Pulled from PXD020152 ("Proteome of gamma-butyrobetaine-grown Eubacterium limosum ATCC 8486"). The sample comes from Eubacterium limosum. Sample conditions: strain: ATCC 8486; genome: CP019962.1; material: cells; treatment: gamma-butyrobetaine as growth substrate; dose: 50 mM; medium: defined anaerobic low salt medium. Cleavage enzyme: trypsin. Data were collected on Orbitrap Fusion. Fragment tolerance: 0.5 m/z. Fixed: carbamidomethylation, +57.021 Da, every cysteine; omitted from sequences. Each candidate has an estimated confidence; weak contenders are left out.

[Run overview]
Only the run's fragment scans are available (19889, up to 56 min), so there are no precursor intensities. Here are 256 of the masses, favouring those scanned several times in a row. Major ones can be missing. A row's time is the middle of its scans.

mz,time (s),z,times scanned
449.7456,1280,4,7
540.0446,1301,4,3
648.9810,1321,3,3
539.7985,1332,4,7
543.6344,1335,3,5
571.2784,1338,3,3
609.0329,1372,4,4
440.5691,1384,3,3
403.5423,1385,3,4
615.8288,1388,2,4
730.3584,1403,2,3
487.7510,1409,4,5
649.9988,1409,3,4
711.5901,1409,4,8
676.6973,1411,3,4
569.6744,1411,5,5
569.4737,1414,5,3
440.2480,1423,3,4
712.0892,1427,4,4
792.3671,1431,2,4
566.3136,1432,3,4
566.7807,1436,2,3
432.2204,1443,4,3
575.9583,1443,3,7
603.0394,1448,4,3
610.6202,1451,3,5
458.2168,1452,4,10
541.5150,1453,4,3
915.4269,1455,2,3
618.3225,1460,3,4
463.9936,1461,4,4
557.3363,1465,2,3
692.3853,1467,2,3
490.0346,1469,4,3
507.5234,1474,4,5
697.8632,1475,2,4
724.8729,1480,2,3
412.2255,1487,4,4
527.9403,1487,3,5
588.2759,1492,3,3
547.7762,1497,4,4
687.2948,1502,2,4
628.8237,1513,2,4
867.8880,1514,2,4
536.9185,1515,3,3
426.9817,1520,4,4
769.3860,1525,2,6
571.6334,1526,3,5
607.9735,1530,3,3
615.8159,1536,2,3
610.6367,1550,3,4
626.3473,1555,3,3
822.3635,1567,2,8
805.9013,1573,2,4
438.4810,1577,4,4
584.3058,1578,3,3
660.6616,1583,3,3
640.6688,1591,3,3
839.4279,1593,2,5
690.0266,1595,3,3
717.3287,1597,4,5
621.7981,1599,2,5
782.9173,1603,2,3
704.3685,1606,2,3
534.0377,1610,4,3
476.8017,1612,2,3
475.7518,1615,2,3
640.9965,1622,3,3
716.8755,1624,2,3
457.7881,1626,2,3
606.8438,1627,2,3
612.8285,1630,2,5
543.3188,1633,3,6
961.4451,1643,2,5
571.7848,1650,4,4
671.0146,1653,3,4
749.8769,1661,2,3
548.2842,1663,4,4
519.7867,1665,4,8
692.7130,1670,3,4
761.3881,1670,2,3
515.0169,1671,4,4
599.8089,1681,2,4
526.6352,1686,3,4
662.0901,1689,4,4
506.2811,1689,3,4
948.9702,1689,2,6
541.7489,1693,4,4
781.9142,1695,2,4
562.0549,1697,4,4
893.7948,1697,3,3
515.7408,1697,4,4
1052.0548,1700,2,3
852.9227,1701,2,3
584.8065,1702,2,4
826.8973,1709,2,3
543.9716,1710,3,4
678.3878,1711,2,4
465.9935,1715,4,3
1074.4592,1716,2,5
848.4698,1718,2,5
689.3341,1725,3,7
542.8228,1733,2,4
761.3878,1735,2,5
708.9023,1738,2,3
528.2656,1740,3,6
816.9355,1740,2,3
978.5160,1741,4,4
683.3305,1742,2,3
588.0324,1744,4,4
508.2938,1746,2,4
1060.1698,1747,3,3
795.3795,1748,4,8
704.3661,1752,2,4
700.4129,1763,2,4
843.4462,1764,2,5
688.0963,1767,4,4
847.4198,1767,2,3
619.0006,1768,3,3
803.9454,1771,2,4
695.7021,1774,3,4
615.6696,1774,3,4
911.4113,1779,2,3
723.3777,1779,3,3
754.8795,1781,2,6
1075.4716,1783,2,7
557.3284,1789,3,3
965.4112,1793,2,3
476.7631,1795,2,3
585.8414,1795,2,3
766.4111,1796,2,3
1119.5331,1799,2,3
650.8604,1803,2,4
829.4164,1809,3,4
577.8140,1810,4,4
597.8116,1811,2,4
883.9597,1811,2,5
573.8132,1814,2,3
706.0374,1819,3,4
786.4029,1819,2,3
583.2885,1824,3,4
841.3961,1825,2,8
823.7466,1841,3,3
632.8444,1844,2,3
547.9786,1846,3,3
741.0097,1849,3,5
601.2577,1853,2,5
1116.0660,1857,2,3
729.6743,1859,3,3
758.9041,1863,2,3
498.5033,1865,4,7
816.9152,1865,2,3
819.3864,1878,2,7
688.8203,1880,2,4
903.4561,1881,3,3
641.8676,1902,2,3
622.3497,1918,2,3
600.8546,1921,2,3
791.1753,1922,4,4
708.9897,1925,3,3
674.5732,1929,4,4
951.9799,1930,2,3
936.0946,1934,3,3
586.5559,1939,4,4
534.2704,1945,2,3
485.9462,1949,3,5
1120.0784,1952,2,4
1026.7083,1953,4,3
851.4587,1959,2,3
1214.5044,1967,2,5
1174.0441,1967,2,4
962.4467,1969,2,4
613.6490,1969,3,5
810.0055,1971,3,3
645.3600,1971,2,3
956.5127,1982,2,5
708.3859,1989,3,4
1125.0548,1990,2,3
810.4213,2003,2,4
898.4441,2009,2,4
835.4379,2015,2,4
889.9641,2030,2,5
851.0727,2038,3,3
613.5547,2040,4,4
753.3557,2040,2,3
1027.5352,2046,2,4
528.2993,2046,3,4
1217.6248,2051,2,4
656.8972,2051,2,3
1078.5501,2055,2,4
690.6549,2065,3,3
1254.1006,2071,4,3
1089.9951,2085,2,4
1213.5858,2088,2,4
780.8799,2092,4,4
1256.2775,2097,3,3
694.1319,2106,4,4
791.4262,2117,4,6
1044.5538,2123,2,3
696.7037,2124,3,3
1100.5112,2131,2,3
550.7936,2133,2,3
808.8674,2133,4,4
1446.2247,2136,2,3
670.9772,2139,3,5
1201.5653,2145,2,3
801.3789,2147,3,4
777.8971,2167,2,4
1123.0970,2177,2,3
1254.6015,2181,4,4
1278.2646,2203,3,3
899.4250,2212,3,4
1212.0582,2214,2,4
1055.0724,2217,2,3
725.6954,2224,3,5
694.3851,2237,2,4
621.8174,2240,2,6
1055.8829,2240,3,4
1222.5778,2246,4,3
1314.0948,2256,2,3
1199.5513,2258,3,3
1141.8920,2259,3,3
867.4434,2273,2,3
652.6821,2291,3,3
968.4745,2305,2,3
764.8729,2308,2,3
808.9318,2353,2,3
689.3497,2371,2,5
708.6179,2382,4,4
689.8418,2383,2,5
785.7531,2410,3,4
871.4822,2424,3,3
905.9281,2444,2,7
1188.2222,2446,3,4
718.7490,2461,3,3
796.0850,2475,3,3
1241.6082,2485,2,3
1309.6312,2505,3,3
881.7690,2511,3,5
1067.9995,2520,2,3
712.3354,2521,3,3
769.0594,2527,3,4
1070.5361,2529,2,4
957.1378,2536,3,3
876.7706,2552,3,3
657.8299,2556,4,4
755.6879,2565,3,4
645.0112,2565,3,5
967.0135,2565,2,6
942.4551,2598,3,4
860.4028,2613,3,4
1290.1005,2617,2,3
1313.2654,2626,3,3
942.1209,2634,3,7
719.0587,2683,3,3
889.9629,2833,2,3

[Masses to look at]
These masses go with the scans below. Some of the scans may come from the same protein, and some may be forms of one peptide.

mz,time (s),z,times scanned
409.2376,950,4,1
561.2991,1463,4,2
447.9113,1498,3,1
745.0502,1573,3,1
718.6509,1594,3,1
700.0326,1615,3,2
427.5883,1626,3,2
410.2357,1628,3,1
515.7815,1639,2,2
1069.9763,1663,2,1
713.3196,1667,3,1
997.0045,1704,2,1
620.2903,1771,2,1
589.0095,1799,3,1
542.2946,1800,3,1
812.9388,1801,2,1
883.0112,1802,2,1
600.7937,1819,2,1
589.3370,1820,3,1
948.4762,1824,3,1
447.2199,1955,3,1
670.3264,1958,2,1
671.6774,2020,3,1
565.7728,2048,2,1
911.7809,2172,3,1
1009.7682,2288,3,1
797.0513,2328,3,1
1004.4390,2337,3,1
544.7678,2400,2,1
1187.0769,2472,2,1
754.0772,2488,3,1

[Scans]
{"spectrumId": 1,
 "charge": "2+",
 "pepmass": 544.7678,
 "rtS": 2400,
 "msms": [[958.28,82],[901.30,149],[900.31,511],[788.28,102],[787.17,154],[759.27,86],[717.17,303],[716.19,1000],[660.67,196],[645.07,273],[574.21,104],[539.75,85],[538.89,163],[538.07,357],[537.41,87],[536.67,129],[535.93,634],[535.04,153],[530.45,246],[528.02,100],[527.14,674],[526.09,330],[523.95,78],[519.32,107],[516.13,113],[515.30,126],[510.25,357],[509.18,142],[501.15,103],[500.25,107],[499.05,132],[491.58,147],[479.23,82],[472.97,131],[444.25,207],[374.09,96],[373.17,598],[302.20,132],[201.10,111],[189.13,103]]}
Best candidate: EEEWAAALGL
Est. probability: 0.99
From: ArsC family transcriptional regulator (B2M23_02410, A0AAC9W223)
Annotated peaks:
189.13 y2
302.20 y3
373.17 y4
374.09 y4 M+1
444.25 y5
515.30 y6
535.93 precursor-H2O++
574.21 b4
645.07 b5
716.19 b6
717.17 b6 M+1
787.17 b7
788.28 b7 M+1
900.31 b8
901.30 b8 M+1

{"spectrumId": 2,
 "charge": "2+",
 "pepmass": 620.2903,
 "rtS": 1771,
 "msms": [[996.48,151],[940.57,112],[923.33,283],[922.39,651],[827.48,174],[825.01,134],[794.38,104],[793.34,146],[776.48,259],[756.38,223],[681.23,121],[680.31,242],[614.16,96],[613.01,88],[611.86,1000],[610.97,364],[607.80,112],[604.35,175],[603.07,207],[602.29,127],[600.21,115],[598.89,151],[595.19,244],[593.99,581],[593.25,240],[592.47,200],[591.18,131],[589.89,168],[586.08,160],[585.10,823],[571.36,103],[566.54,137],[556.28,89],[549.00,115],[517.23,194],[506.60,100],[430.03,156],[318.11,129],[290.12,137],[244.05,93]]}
Best candidate: WMELYSGEPK
Est. probability: 0.99
From: ArsC family transcriptional regulator (B2M23_02410, A0AAC9W223)
Annotated peaks:
244.05 y2
290.12 a2
318.11 b2
517.23 y5
610.97 precursor-H2O++
680.31 y6
681.23 y6 M+1
793.34 y7
922.39 y8
923.33 y8 M+1
996.48 b8

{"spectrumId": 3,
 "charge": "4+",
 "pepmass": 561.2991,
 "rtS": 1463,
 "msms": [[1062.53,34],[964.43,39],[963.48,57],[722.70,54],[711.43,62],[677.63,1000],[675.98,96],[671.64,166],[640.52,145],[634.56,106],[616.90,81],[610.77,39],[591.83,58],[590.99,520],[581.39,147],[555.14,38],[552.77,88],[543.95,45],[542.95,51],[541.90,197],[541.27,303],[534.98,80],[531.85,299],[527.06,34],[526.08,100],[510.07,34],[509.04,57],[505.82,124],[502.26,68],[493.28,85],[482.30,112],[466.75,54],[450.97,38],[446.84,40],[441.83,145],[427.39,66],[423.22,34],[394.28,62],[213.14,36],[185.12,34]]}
Best candidate: LVEAGHDVAAVVAQPDRPNQR
Est. probability: 0.99
From: Methionyl-tRNA formyltransferase (fmt, A0ABT5ULJ6)
Annotated peaks:
185.12 a2
213.14 b2
394.28 y10+++
427.39 y11+++
441.83 y7++
446.84 b9++
450.97 y12+++
482.30 b10++
505.82 y8++
531.85 b11++
541.27 y9++
581.39 b12++
590.99 y10++
610.77 y17+++
616.90 b13++
634.56 y18+++
640.52 y11++
675.98 y12++
677.63 y19+++
711.43 y13++
963.48 b10
964.43 b10 M+1
1062.53 b11

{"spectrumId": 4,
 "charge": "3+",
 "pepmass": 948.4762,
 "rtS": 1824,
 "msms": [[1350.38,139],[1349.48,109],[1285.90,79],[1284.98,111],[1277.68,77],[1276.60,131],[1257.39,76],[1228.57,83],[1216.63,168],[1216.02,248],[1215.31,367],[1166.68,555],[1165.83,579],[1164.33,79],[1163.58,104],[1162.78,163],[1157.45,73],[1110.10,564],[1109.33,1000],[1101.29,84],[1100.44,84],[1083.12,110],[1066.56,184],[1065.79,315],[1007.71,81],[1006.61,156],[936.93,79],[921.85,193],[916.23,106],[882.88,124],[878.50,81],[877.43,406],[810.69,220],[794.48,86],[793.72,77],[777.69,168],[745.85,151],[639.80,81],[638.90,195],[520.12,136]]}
Best candidate: VDTVVISTQHSADVDAATIREDMIEK
Est. probability: 0.90
From: S-adenosylmethionine synthase (metK, A0AAC9QVN8)
Annotated peaks:
520.12 y4
638.90 y11++
745.85 y13++
777.69 y21+++
794.48 y14-H2O++
877.43 y24+++
882.88 y16++
1065.79 y19++
1109.33 y20++
1162.78 b22++
1165.83 y21++
1215.31 y22++
1228.57 b23++
1276.60 y11
1277.68 y11 M+1
1284.98 b24++
1349.48 b25++

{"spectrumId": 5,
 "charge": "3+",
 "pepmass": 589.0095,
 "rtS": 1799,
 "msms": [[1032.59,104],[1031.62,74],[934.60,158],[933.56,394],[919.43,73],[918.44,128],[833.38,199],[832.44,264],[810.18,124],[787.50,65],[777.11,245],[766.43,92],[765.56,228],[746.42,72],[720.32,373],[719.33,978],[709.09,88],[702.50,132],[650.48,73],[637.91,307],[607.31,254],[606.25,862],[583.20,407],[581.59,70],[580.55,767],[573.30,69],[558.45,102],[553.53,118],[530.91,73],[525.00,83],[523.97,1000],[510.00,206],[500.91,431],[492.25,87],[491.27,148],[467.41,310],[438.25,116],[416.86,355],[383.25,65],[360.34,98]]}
Best candidate: VIKPVIDPALLDENTK
Est. probability: 0.99
From: S-adenosylmethionine synthase (metK, A0AAC9QVN8)
Annotated peaks:
360.34 y6++
383.25 b7++
416.86 y7++
438.25 b4
467.41 b9++
491.27 y4
500.91 y9++
523.97 b10++
558.45 y10++
580.55 b11++
583.20 precursor-H2O+++
606.25 y5
607.31 y5 M+1
637.91 b12++
650.48 b6
702.50 b13++
719.33 y6
720.32 y6 M+1
765.56 b7
766.43 b7 M+1
777.11 y14++
810.18 b15++
832.44 y7
933.56 b9
934.60 b9 M+1

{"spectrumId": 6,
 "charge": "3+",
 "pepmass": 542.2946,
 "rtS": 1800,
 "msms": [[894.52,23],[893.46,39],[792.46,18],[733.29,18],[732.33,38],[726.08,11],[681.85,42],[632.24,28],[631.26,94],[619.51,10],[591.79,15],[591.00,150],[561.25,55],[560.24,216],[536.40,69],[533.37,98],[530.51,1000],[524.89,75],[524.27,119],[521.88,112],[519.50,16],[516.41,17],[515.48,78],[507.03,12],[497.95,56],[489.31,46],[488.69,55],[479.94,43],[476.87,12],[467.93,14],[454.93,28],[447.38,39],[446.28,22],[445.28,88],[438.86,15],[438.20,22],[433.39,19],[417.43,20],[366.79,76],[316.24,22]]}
Best candidate: LSLHLDLTTADGNVR
Est. probability: 0.99
From: LPXTG-motif cell wall anchor domain-containing protein (B2M23_09170, A0AAC9QU48)
Annotated peaks:
316.24 y6++
366.79 y7++
445.28 y4
446.28 y4 M+1
447.38 b8++
488.69 b9-H2O++
497.95 b9++
524.27 b10-H2O++
533.37 b10++
560.24 y5
561.25 y5 M+1
591.00 b11++
631.26 y6
632.24 y6 M+1
732.33 y7
733.29 y7 M+1
792.46 b7
893.46 b8
894.52 b8 M+1

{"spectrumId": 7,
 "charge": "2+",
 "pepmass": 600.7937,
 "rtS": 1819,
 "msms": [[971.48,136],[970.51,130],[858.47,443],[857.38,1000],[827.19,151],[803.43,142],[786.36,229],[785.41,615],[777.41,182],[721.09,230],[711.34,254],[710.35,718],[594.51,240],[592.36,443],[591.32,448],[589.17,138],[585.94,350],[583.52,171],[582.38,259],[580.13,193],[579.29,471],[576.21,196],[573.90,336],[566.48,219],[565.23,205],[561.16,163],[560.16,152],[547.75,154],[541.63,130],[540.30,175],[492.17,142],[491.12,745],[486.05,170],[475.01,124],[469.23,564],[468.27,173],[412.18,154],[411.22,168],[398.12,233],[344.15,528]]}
Best candidate: DDIFIGEYTK
Est. probability: 0.99
From: LPXTG-motif cell wall anchor domain-containing protein (B2M23_09170, A0AAC9QU48)
Annotated peaks:
344.15 b3
411.22 y3
491.12 b4
492.17 b4 M+1
540.30 y4
591.32 precursor-H2O++
710.35 y6
711.34 y6 M+1
857.38 y7
858.47 y7 M+1
970.51 y8

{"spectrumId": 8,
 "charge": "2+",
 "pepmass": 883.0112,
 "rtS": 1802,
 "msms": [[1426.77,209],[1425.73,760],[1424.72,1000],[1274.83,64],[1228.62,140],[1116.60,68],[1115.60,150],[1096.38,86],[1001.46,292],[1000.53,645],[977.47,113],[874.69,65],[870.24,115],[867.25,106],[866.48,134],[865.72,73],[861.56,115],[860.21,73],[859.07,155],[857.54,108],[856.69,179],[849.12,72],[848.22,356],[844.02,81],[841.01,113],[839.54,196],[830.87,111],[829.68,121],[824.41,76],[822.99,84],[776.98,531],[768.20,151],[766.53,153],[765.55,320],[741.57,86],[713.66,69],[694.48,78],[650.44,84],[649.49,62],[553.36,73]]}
The same neutral mass as scan 5, at another charge and at about the same time. Recurring here: scan 5's b6, b7 and y14++.
Best candidate: VIKPVIDPALLDENTK
Est. probability: 0.90
From: S-adenosylmethionine synthase (metK, A0AAC9QVN8)
Annotated peaks:
650.44 b6
765.55 b7
766.53 b7 M+1
776.98 y14++
824.41 y15-H2O++
1000.53 y9
1001.46 y9 M+1
1115.60 y10
1116.60 y10 M+1
1228.62 y11
1274.83 b12
1424.72 y13
1425.73 y13 M+1

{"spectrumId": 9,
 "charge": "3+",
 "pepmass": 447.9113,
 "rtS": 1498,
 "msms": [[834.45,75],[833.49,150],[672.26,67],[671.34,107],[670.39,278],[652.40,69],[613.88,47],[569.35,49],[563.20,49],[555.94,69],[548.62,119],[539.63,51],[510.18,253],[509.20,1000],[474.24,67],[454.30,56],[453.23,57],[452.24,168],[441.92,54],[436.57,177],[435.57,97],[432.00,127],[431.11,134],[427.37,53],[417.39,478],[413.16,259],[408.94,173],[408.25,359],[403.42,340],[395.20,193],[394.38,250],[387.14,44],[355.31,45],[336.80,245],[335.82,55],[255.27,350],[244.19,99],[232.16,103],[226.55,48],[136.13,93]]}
Best candidate: KIIVDTYGGYGR
Est. probability: 0.99
From: S-adenosylmethionine synthase (metK, A0AAC9QVN8)
Annotated peaks:
136.13 immonium Y
226.55 y4++
232.16 y2
255.27 y5++
335.82 b6++
336.80 y6++
355.31 b3
387.14 y7++
395.20 y3
408.25 b7-H2O++
417.39 b7++
441.92 precursor-H2O+++
452.24 y4
453.23 y4 M+1
474.24 b9++
509.20 y5
510.18 y5 M+1
555.94 b10++
569.35 b5
652.40 b6-H2O
670.39 b6
671.34 b6 M+1
833.49 b7
834.45 b7 M+1

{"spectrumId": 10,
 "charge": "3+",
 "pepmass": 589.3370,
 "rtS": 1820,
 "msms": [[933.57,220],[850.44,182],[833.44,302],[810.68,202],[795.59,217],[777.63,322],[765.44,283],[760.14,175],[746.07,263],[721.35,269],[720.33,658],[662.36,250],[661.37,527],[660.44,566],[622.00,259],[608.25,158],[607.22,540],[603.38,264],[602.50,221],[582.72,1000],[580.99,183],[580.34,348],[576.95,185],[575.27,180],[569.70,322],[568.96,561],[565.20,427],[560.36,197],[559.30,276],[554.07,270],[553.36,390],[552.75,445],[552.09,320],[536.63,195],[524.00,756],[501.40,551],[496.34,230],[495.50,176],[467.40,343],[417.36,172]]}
Compared with scan 5, this peptide measures about 0.98 Da heavier. Shared peaks include scan 5's b7, b9, b9++, b10++, b11++, b15++, y7++ and y9++.
Best candidate: VIKPVIDPALLDEN(deam)TK
Est. probability: 0.85
Other contenders: something else, probability 0.15
From: S-adenosylmethionine synthase (metK, A0AAC9QVN8)
Annotated peaks:
417.36 y7++
467.40 b9++
501.40 y9++
524.00 b10++
580.34 b11++
607.22 y5
608.25 y5 M+1
720.33 y6
721.35 y6 M+1
760.14 b14++
765.44 b7
777.63 y14++
810.68 b15++
833.44 y7
933.57 b9

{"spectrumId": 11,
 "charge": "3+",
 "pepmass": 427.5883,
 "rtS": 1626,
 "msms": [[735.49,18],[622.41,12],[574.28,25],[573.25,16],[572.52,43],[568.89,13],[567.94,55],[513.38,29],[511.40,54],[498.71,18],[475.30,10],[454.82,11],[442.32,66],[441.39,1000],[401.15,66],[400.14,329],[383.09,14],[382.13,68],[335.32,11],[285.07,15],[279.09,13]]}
Best candidate: HFDLRPAAIIK
Est. probability: 0.99
From: S-adenosylmethionine synthase (metK, A0AAC9QVN8)
Annotated peaks:
400.14 b3
401.15 b3 M+1
441.39 y8++
511.40 b9++
513.38 b4
567.94 b10++
572.52 y10++

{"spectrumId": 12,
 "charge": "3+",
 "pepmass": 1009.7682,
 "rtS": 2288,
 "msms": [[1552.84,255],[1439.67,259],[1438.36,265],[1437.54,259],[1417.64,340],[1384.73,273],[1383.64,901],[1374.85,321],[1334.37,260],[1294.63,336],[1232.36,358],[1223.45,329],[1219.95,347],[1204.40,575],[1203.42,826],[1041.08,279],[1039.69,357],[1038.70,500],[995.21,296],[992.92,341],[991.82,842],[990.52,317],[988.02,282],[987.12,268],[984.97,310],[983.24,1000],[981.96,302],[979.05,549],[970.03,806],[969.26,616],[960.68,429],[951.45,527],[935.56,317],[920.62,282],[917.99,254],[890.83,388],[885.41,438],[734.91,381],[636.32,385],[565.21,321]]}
Best candidate: YGFDCETCAVLTSIDEQSSDIAM(ox)GVDK
Est. probability: 0.60
Other contenders: something else, probability 0.40
From: S-adenosylmethionine synthase (metK, A0AAC9QVN8), if the peptide is right
Annotated peaks:
565.21 y5
636.32 y6
951.45 y9
995.21 b17++
1203.42 b10
1204.40 b10 M+1
1232.36 b22++
1334.37 b24++
1383.64 b25++
1417.64 b12

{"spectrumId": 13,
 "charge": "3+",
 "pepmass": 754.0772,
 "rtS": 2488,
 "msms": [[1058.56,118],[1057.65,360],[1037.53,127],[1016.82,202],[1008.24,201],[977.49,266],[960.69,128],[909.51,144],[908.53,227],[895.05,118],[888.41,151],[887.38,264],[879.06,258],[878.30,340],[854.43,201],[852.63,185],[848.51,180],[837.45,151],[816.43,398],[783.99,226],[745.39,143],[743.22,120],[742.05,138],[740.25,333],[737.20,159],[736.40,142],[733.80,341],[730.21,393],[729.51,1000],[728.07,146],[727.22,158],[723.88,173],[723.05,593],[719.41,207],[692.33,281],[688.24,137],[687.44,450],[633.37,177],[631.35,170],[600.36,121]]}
Best candidate: VELYPDVAPISVENFLN(deam)LVK
Est. probability: 0.60
Other contenders: VELYPDVAPISVEN(deam)FLNLVK, probability 0.25; something else, probability 0.15
From: Peptidyl-prolyl cis-trans isomerase (B2M23_10255, A0AAC9QU10)
Annotated peaks for the leading candidate:
687.44 y12++
723.05 y13++
816.43 b7
837.45 b15++
848.51 y7
878.30 y16++
887.38 b8
888.41 b8 M+1
977.49 y8
1016.82 y18++
1057.65 b19++

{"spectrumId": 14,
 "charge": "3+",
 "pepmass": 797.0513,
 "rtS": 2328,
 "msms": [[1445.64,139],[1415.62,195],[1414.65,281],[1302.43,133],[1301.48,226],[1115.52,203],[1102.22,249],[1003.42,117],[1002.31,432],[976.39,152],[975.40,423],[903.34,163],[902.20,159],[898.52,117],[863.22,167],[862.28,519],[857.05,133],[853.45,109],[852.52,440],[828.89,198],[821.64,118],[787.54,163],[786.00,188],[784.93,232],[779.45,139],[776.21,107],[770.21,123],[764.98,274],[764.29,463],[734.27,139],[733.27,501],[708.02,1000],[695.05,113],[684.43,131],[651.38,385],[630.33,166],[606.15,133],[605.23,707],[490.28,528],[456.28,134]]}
Best candidate: ICDQISDAVLDAIIEQDPM(ox)AR
Est. probability: 0.99
From: S-adenosylmethionine synthase (metK, A0AAC9QVN8)
Annotated peaks:
490.28 y4
605.23 y5
606.15 y5 M+1
630.33 b5
651.38 b12++
708.02 b13++
733.27 y6
734.27 y6 M+1
764.29 b14++
779.45 y14++
828.89 b15++
862.28 y7
863.22 y7 M+1
903.34 b8
975.40 y8
976.39 y8 M+1
1002.31 b9
1003.42 b9 M+1
1115.52 b10
1301.48 b12
1302.43 b12 M+1
1414.65 b13
1415.62 b13 M+1

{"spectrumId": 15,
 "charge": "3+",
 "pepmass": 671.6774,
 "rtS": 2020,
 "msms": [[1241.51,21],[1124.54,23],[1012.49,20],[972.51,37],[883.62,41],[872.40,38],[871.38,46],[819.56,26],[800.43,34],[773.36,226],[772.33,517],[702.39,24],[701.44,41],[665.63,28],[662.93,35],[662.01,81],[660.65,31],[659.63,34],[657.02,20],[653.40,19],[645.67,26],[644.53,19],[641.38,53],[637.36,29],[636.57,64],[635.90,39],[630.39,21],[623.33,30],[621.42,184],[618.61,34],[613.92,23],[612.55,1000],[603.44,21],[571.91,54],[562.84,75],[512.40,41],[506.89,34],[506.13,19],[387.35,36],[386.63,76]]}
Best candidate: NDQGIIDATLTVPGDLENK
Est. probability: 0.90
From: LPXTG-motif cell wall anchor domain-containing protein (B2M23_09170, A0AAC9QU48)
Annotated peaks:
512.40 b10-H2O++
562.84 b11-H2O++
571.91 b11++
612.55 b12-H2O++
621.42 b12++
623.33 b6-H2O
641.38 b6
772.33 y7
773.36 y7 M+1
871.38 y8
972.51 y9
1124.54 b11-H2O
1241.51 b12

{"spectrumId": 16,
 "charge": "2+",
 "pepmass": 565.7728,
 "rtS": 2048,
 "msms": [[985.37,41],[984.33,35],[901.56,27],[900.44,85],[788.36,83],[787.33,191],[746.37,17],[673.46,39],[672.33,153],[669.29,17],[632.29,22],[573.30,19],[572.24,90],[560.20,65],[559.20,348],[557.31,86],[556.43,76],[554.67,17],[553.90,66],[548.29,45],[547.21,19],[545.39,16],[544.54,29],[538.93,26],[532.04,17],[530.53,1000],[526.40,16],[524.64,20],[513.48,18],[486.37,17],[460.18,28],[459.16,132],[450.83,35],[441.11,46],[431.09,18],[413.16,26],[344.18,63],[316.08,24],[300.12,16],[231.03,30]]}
Best candidate: N(deam)DLDLPWEK
Est. probability: 0.98
From: S-adenosylmethionine synthase (metK, A0AAC9QVN8)
Annotated peaks:
231.03 b2
316.08 a3
344.18 b3
441.11 b4-H2O
450.83 y7++
459.16 b4
460.18 b4 M+1
559.20 y4
560.20 y4 M+1
572.24 b5
573.30 b5 M+1
669.29 b6
672.33 y5
673.46 y5 M+1
787.33 y6
788.36 y6 M+1
900.44 y7
901.56 y7 M+1
984.33 b8

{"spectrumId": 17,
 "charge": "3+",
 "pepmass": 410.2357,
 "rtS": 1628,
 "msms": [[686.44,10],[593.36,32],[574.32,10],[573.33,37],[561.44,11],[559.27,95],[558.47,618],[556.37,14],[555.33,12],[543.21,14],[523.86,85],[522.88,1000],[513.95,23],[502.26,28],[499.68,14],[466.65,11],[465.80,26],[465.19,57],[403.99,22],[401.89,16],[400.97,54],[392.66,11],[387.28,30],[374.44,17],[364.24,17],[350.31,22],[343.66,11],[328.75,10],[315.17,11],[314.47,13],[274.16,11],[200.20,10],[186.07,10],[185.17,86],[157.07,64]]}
Best candidate: IADDKIADLVR
Est. probability: 0.99
From: S-adenosylmethionine synthase (metK, A0AAC9QVN8)
Annotated peaks:
185.17 b2
387.28 y3
465.19 y8++
502.26 y4
513.95 y9-H2O++
522.88 y9++
558.47 y10++
573.33 y5
574.32 y5 M+1
686.44 y6

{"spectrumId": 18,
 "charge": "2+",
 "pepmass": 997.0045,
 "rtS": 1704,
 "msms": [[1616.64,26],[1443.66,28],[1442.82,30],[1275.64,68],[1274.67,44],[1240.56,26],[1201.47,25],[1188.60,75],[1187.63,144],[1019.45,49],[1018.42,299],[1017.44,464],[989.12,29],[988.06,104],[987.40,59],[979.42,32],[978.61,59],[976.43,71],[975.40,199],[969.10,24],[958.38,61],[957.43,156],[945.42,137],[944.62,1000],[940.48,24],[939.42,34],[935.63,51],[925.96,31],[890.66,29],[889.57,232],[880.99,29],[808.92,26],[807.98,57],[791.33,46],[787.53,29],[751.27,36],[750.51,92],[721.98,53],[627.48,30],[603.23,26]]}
Best candidate: TIYDGPASGLPETSGQGTLK selected as M+1
Est. probability: 0.90
From: LPXTG-motif cell wall anchor domain-containing protein (B2M23_09170, A0AAC9QU48)
Annotated peaks:
603.23 y6
721.98 y15++
750.51 y16++
791.33 y8
807.98 y17++
889.57 y18++
957.43 b10-H2O
958.38 b10-H2O M+1
975.40 b10
976.43 b10 M+1
987.40 precursor-H2O++
1017.44 y10
1018.42 y10 M+1
1187.63 y12
1188.60 y12 M+1
1201.47 b12
1274.67 y13
1442.82 y15
1443.66 y15 M+1

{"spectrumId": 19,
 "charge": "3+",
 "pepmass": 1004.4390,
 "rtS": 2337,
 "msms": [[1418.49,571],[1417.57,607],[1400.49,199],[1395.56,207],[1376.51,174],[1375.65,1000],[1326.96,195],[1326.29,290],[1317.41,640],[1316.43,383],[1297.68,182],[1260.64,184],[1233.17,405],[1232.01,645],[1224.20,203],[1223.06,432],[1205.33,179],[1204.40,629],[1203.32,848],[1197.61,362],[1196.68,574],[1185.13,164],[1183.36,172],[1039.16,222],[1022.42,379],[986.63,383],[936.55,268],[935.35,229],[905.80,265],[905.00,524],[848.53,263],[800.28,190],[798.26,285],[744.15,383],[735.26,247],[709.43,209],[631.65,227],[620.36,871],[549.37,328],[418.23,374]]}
Best candidate: YGFDCETCAVLTSIDEQSSDIAMGVDK
Est. probability: 0.90
From: S-adenosylmethionine synthase (metK, A0AAC9QVN8)
Annotated peaks:
418.23 y4
549.37 y5
620.36 y6
709.43 b12++
798.26 y15++
800.28 b14-H2O++
848.53 y8 or y16++
905.00 y17++
935.35 y9
986.63 b17-H2O++
1022.42 y10
1039.16 b18++
1185.13 y22++
1196.68 b21++
1203.32 b10
1204.40 b10 M+1
1223.06 b22-H2O++
1232.01 b22++
1297.68 b23++
1316.43 b11
1326.29 b24++
1375.65 b25++
1417.57 b12
1418.49 b12 M+1

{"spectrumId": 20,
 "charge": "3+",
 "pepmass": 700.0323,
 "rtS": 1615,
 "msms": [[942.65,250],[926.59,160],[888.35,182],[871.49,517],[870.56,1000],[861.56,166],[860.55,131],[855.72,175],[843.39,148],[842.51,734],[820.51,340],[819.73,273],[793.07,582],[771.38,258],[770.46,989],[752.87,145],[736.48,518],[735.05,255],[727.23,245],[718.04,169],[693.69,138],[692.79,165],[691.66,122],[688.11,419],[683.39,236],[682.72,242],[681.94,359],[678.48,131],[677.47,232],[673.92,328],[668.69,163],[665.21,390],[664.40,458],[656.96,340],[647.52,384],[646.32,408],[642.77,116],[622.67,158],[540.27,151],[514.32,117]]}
Against scan 4, the neutral mass is about 745.33 Da lighter. Moved by the same mass, divided by the ion's charge: that scan's b23++ to 855.72 (b17++ here), y19++ to 692.79 (y13++ here), y20++ to 736.48 (y14++ here), y21++ to 793.07 (y15++ here), y22++ to 842.51 (y16++ here).
Best candidate: VDTVVISTQHSADVDAATIR
Est. probability: 0.99
From: S-adenosylmethionine synthase (metK, A0AAC9QVN8)
Annotated peaks:
514.32 b5
642.77 y12++
646.32 y6
677.47 b13++
692.79 y13++
718.04 b14-H2O++
736.48 y14++
793.07 y15++
842.51 y16++
855.72 b17++
860.55 y8
942.65 y18++

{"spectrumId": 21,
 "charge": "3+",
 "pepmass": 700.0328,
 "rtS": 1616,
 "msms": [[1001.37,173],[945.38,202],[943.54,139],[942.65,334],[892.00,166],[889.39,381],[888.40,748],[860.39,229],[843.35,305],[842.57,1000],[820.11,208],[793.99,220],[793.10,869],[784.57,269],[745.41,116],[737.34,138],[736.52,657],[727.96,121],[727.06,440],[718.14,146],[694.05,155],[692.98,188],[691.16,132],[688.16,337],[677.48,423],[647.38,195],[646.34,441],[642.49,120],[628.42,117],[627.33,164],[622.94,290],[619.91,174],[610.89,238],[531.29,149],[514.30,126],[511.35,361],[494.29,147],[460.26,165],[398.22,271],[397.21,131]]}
Same precursor as scan 20 and at about the same time. Recurring here: that scan's y6, y8, y12++, y13++, y14++, y15++, y16++ and y18++.
Best candidate: VDTVVISTQHSADVDAATIR
Est. probability: 0.99
From: S-adenosylmethionine synthase (metK, A0AAC9QVN8)
Annotated peaks:
397.21 b4-H2O
460.26 y4
514.30 b5
531.29 y5
610.89 b12-H2O++
619.91 b12++
627.33 b6
642.49 y12++
646.34 y6
647.38 y6 M+1
677.48 b13++
692.98 y13++
727.06 b14++
736.52 y14++
745.41 y7
784.57 b15++
793.10 y15++
820.11 b16++
842.57 y16++
860.39 y8
892.00 y17++
942.65 y18++

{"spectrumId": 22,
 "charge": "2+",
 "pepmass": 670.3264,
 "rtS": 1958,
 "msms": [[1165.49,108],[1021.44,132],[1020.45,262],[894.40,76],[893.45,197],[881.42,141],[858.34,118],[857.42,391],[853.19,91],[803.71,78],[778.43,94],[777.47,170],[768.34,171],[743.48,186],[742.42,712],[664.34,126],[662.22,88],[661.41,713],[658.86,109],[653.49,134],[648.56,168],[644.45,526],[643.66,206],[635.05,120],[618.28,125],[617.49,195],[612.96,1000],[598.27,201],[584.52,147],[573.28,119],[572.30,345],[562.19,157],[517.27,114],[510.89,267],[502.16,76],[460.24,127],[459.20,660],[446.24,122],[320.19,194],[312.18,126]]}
Best candidate: DGFYDGLIFHR
Est. probability: 0.99
From: Peptidyl-prolyl cis-trans isomerase (B2M23_10255, A0AAC9QU10)
Annotated peaks:
312.18 y2
320.19 b3
459.20 y3
460.24 y3 M+1
510.89 y8++
572.30 y4
573.28 y4 M+1
584.52 y9++
598.27 b5
612.96 y10++
661.41 precursor-H2O++
742.42 y6
743.48 y6 M+1
768.34 b7
857.42 y7
858.34 y7 M+1
881.42 b8
1020.45 y8
1021.44 y8 M+1
1165.49 b10

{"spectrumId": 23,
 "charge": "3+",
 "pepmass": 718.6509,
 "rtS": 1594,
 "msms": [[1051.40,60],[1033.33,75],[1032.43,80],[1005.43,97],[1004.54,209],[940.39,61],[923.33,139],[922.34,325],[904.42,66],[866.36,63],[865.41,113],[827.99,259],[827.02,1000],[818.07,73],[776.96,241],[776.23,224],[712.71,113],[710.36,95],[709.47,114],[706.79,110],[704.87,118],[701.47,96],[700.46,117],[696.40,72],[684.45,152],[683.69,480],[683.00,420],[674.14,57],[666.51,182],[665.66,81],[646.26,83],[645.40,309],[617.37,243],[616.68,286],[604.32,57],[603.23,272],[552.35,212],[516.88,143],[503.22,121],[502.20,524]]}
Best candidate: M(ox)YLHAEAAEAEGFDTPEEK
Est. probability: 0.90
From: LPXTG-motif cell wall anchor domain-containing protein (B2M23_09170, A0AAC9QU48)
Annotated peaks:
502.20 y4
503.22 y4 M+1
516.88 b9++
552.35 b10++
603.23 y5
604.32 y5 M+1
616.68 b11++
645.40 b12++
712.71 precursor-H2O+++
776.23 b14++
818.07 b15-H2O++
827.02 b15++
865.41 y7
866.36 y7 M+1
904.42 y8-H2O
922.34 y8
923.33 y8 M+1
940.39 b17++
1032.43 b9
1051.40 y9

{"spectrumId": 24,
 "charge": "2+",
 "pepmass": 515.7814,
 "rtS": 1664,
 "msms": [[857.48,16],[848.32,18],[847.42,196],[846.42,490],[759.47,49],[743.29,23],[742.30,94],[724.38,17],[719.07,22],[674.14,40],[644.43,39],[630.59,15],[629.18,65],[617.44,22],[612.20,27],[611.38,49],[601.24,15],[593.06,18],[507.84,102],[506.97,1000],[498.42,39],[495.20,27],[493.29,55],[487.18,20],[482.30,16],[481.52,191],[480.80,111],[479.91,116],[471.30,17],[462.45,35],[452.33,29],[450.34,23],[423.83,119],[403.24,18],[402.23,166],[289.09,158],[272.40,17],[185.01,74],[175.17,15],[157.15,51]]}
Best candidate: ALSDELLNR
Est. probability: 0.99
From: LPXTG-motif cell wall anchor domain-containing protein (B2M23_09170, A0AAC9QU48)
Annotated peaks:
185.01 b2
289.09 y2
402.23 y3
403.24 y3 M+1
423.83 y7++
506.97 precursor-H2O++
611.38 b6-H2O
629.18 b6
644.43 y5
742.30 b7
743.29 b7 M+1
759.47 y6
846.42 y7
847.42 y7 M+1

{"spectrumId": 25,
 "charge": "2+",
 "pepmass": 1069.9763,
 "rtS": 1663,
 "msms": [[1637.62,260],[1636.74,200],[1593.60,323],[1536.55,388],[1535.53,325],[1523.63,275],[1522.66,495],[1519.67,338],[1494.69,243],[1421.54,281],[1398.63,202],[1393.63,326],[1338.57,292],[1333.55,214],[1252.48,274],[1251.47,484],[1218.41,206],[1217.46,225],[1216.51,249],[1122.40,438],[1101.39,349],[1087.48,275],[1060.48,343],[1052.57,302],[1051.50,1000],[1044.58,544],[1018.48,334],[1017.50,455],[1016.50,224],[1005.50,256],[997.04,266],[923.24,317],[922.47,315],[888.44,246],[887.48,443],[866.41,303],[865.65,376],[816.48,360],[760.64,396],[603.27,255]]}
Best candidate: MYLHAEAAEAEGFDTPEEK selected as M+1
Est. probability: 0.99
From: LPXTG-motif cell wall anchor domain-containing protein (B2M23_09170, A0AAC9QU48)
Annotated peaks:
603.27 y5
816.48 b7
865.65 y7 or y16++
887.48 b8
888.44 b8 M+1
922.47 y8
1016.50 b9
1051.50 y9
1052.57 y9 M+1
1060.48 precursor-H2O++
1087.48 b10
1122.40 y10
1216.51 b11
1217.46 b11 M+1
1251.47 y11
1252.48 y11 M+1
1393.63 y13
1522.66 y14
1523.63 y14 M+1
1535.53 b14
1536.55 b14 M+1
1593.60 y15
1636.74 b15

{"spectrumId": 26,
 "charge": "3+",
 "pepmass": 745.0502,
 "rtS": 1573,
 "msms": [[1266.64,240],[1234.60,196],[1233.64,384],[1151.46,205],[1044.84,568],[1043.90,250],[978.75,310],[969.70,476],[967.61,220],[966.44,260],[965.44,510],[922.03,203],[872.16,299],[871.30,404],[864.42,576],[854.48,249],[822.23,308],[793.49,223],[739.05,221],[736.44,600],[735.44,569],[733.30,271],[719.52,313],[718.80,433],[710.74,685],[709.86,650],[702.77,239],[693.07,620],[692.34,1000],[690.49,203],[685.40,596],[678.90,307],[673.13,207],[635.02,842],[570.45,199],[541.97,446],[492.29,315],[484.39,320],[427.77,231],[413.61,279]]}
Best candidate: GAAPVHHAIIDGETESGVTIMK
Est. probability: 0.99
From: Methionyl-tRNA formyltransferase (fmt, A0ABT5ULJ6)
Annotated peaks:
427.77 b9++
484.39 b10++
492.29 y4
541.97 b11++
570.45 b12++
635.02 b13++
678.90 y19+++
685.40 b14++
690.49 y13++
702.77 y20+++
735.44 y7
739.05 precursor-H2O+++
793.49 b16++
822.23 b17++
854.48 b9
864.42 y8
871.30 b18++
922.03 b19++
965.44 y9
966.44 y9 M+1
978.75 b20++
1043.90 b21++ or y20-H2O++
1151.46 y11
1266.64 y12

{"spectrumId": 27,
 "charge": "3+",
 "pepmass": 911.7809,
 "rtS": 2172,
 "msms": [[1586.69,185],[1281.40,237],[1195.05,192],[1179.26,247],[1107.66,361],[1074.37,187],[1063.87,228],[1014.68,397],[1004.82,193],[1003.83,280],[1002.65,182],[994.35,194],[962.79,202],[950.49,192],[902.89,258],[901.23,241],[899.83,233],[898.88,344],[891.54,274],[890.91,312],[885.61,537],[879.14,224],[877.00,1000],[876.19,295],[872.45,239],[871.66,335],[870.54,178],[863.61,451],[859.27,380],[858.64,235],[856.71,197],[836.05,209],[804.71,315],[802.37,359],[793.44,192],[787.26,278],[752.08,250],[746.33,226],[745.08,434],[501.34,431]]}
Best candidate: no peptide assigned

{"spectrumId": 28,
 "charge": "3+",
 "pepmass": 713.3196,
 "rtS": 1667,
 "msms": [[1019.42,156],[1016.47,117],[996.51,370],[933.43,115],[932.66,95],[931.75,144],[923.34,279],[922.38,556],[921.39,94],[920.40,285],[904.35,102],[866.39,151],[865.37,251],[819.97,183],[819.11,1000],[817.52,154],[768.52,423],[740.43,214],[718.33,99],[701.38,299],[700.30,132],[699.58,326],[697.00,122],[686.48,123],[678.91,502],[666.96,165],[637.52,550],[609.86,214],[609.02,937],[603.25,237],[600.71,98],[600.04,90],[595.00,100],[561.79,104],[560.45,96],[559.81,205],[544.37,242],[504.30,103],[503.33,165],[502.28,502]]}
Relative to scan 23, the neutral mass is about 15.99 Da lighter. Recurring here: scan 23's y4, y5, y7 and y8. Moved by the same mass, divided by the ion's charge: scan 23's b9 to 1016.47, b10++ to 544.37, b11++ to 609.02, b12++ to 637.52, b14++ to 768.52.
Best candidate: MYLHAEAAEAEGFDTPEEK
Est. probability: 0.99
From: LPXTG-motif cell wall anchor domain-containing protein (B2M23_09170, A0AAC9QU48)
Annotated peaks:
502.28 y4
503.33 y4 M+1
544.37 b10++
561.79 y10++
603.25 y5
609.02 b11++
637.52 b12++
700.30 y6-H2O
718.33 y6
768.52 b14++
819.11 b15++
865.37 y7
866.39 y7 M+1
904.35 y8-H2O
922.38 y8
923.34 y8 M+1
931.75 b17++
996.51 b18++
1016.47 b9

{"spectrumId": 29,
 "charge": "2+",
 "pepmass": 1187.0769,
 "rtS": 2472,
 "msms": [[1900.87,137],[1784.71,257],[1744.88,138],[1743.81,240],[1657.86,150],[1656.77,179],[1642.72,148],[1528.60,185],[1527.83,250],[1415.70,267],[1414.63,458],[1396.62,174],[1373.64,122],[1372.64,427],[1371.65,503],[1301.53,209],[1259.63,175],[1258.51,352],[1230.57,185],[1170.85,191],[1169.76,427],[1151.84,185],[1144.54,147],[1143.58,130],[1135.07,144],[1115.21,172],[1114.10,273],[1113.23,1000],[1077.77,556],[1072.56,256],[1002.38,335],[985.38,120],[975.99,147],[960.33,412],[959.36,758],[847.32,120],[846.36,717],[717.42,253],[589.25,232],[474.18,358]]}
Compared with scan 14, this peptide measures about 15.99 Da lighter. Shared peaks include scan 14's b9, b12 and b13. Shifted by that mass: scan 14's y4 to 474.18, y5 to 589.25, y7 to 846.36, y8 to 959.36.
Best candidate: ICDQISDAVLDAIIEQDPMAR
Est. probability: 0.99
From: S-adenosylmethionine synthase (metK, A0AAC9QVN8)
Annotated peaks:
474.18 y4
589.25 y5
717.42 y6 or b6
846.36 y7
847.32 y7 M+1
959.36 y8
960.33 y8 M+1
985.38 b9-NH3
1002.38 b9
1072.56 y9
1143.58 y10
1230.57 b11
1258.51 y11
1259.63 y11 M+1
1301.53 b12
1371.65 y12
1372.64 y12 M+1
1396.62 b13-H2O
1414.63 b13
1415.70 b13 M+1
1527.83 b14
1656.77 y15 or b15
1743.81 y16
1744.88 y16 M+1
1784.71 b16

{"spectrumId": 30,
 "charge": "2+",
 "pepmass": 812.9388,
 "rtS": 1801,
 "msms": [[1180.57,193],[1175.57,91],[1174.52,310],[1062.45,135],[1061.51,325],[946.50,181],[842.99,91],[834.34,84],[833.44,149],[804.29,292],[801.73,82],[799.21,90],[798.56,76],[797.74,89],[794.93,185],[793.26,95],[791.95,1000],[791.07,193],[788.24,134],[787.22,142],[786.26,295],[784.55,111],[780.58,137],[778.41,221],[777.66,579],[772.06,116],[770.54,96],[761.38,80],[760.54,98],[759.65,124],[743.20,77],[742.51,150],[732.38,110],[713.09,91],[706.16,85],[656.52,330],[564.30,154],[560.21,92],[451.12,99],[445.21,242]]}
Same neutral mass as scan 6, in a different charge state and at about the same time. Shared peaks include that scan's y4, y5 and y7.
Best candidate: LSLHLDLTTADGNVR
Est. probability: 0.99
From: LPXTG-motif cell wall anchor domain-containing protein (B2M23_09170, A0AAC9QU48)
Annotated peaks:
445.21 y4
451.12 b4
560.21 y5
564.30 b5
656.52 y12++
713.09 y13++
732.38 y7
833.44 y8
834.34 y8 M+1
946.50 y9
1061.51 y10
1062.45 y10 M+1
1174.52 y11
1175.57 y11 M+1
1180.57 b11

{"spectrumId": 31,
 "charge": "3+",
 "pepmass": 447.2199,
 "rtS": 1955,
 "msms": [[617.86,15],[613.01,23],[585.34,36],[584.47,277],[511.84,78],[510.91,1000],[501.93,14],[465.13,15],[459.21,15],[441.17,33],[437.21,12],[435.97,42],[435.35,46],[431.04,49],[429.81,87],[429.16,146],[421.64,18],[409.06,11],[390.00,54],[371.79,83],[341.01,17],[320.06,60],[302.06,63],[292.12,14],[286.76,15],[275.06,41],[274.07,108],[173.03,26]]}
Same neutral mass as scan 22, at another charge and at about the same time. Recurring here: that scan's b3, y8++, y9++ and y10++.
Best candidate: DGFYDGLIFHR
Est. probability: 0.99
From: Peptidyl-prolyl cis-trans isomerase (B2M23_10255, A0AAC9QU10)
Annotated peaks:
173.03 b2
302.06 b3-H2O
320.06 b3
371.79 y6++
390.00 y9+++
429.16 y7++
510.91 y8++
584.47 y9++
613.01 y10++

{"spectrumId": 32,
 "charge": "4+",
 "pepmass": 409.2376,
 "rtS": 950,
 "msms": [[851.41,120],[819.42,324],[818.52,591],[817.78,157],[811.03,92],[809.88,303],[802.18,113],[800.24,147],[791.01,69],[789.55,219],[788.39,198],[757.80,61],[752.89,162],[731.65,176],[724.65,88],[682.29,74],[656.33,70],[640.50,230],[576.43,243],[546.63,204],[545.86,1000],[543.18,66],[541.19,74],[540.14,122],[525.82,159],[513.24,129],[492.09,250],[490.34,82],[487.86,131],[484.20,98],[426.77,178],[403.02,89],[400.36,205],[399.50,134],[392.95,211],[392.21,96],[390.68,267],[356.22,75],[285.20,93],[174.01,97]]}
Best candidate: unidentified

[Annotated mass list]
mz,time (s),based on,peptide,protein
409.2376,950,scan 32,not assigned,-
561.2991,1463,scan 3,LVEAGHDVAAVVAQPDRPNQR,fmt
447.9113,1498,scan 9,KIIVDTYGGYGR,metK
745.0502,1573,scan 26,GAAPVHHAIIDGETESGVTIMK,fmt
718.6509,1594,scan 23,M(ox)YLHAEAAEAEGFDTPEEK,LPXTG-motif cell wall anchor domain-containing protein (A0AAC9QU48)
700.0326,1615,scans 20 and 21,VDTVVISTQHSADVDAATIR,metK
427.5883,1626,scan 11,HFDLRPAAIIK,metK
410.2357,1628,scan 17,IADDKIADLVR,metK
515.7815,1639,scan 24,ALSDELLNR,LPXTG-motif cell wall anchor domain-containing protein (A0AAC9QU48)
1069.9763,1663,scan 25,MYLHAEAAEAEGFDTPEEK selected as M+1,LPXTG-motif cell wall anchor domain-containing protein (A0AAC9QU48)
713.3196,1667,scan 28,MYLHAEAAEAEGFDTPEEK,LPXTG-motif cell wall anchor domain-containing protein (A0AAC9QU48)
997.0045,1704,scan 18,TIYDGPASGLPETSGQGTLK selected as M+1,LPXTG-motif cell wall anchor domain-containing protein (A0AAC9QU48)
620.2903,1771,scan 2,WMELYSGEPK,ArsC family transcriptional regulator (A0AAC9W223)
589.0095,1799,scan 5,VIKPVIDPALLDENTK,metK
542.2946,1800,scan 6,LSLHLDLTTADGNVR,LPXTG-motif cell wall anchor domain-containing protein (A0AAC9QU48)
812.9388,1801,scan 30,LSLHLDLTTADGNVR,LPXTG-motif cell wall anchor domain-containing protein (A0AAC9QU48)
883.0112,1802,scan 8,VIKPVIDPALLDENTK,metK
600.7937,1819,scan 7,DDIFIGEYTK,LPXTG-motif cell wall anchor domain-containing protein (A0AAC9QU48)
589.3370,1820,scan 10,VIKPVIDPALLDEN(deam)TK,metK
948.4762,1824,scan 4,VDTVVISTQHSADVDAATIREDMIEK,metK
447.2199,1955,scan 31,DGFYDGLIFHR,Peptidyl-prolyl cis-trans isomerase (A0AAC9QU10)
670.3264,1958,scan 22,DGFYDGLIFHR,Peptidyl-prolyl cis-trans isomerase (A0AAC9QU10)
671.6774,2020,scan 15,NDQGIIDATLTVPGDLENK,LPXTG-motif cell wall anchor domain-containing protein (A0AAC9QU48)
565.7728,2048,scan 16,N(deam)DLDLPWEK,metK
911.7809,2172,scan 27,not assigned,-
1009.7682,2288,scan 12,YGFDCETCAVLTSIDEQSSDIAM(ox)GVDK (uncertain),"metK, if the peptide is right"
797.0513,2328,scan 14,ICDQISDAVLDAIIEQDPM(ox)AR,metK
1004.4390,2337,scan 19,YGFDCETCAVLTSIDEQSSDIAMGVDK,metK
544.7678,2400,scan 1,EEEWAAALGL,ArsC family transcriptional regulator (A0AAC9W223)
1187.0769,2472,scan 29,ICDQISDAVLDAIIEQDPMAR,metK
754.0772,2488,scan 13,VELYPDVAPISVENFLN(deam)LVK (site uncertain),Peptidyl-prolyl cis-trans isomerase (A0AAC9QU10)

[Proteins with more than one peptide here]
- Scans 1 and 2: 2 peptides of ArsC family transcriptional regulator (B2M23_02410, A0AAC9W223). These scans cover residues 46-55 and 110-119 of its 119 residues.
- Scans 3 and 26: 2 peptides of Methionyl-tRNA formyltransferase (fmt, A0ABT5ULJ6). These scans cover residues 22-42 and 119-140 of its 313 residues.
- Scans 4, 5, 8, 9, 10, 11, 14, 16, 17, 19, 20, 21 and 29: 9 peptides of S-adenosylmethionine synthase (metK, A0AAC9QVN8). These scans cover residues 19-39, 83-109, 191-232, 256-267, 331-341, 343-353 and 374-382 of its 393 residues. Scan 12 may belong here too.
- Scans 6, 7, 15, 18, 23, 24, 25, 28 and 30: 6 peptides of LPXTG-motif cell wall anchor domain-containing protein (B2M23_09170, A0AAC9QU48). These scans cover residues 82-173 of its 238 residues.
- Scans 13, 22 and 31: 2 peptides of Peptidyl-prolyl cis-trans isomerase (B2M23_10255, A0AAC9QU10). These scans cover residues 20-50 of its 164 residues.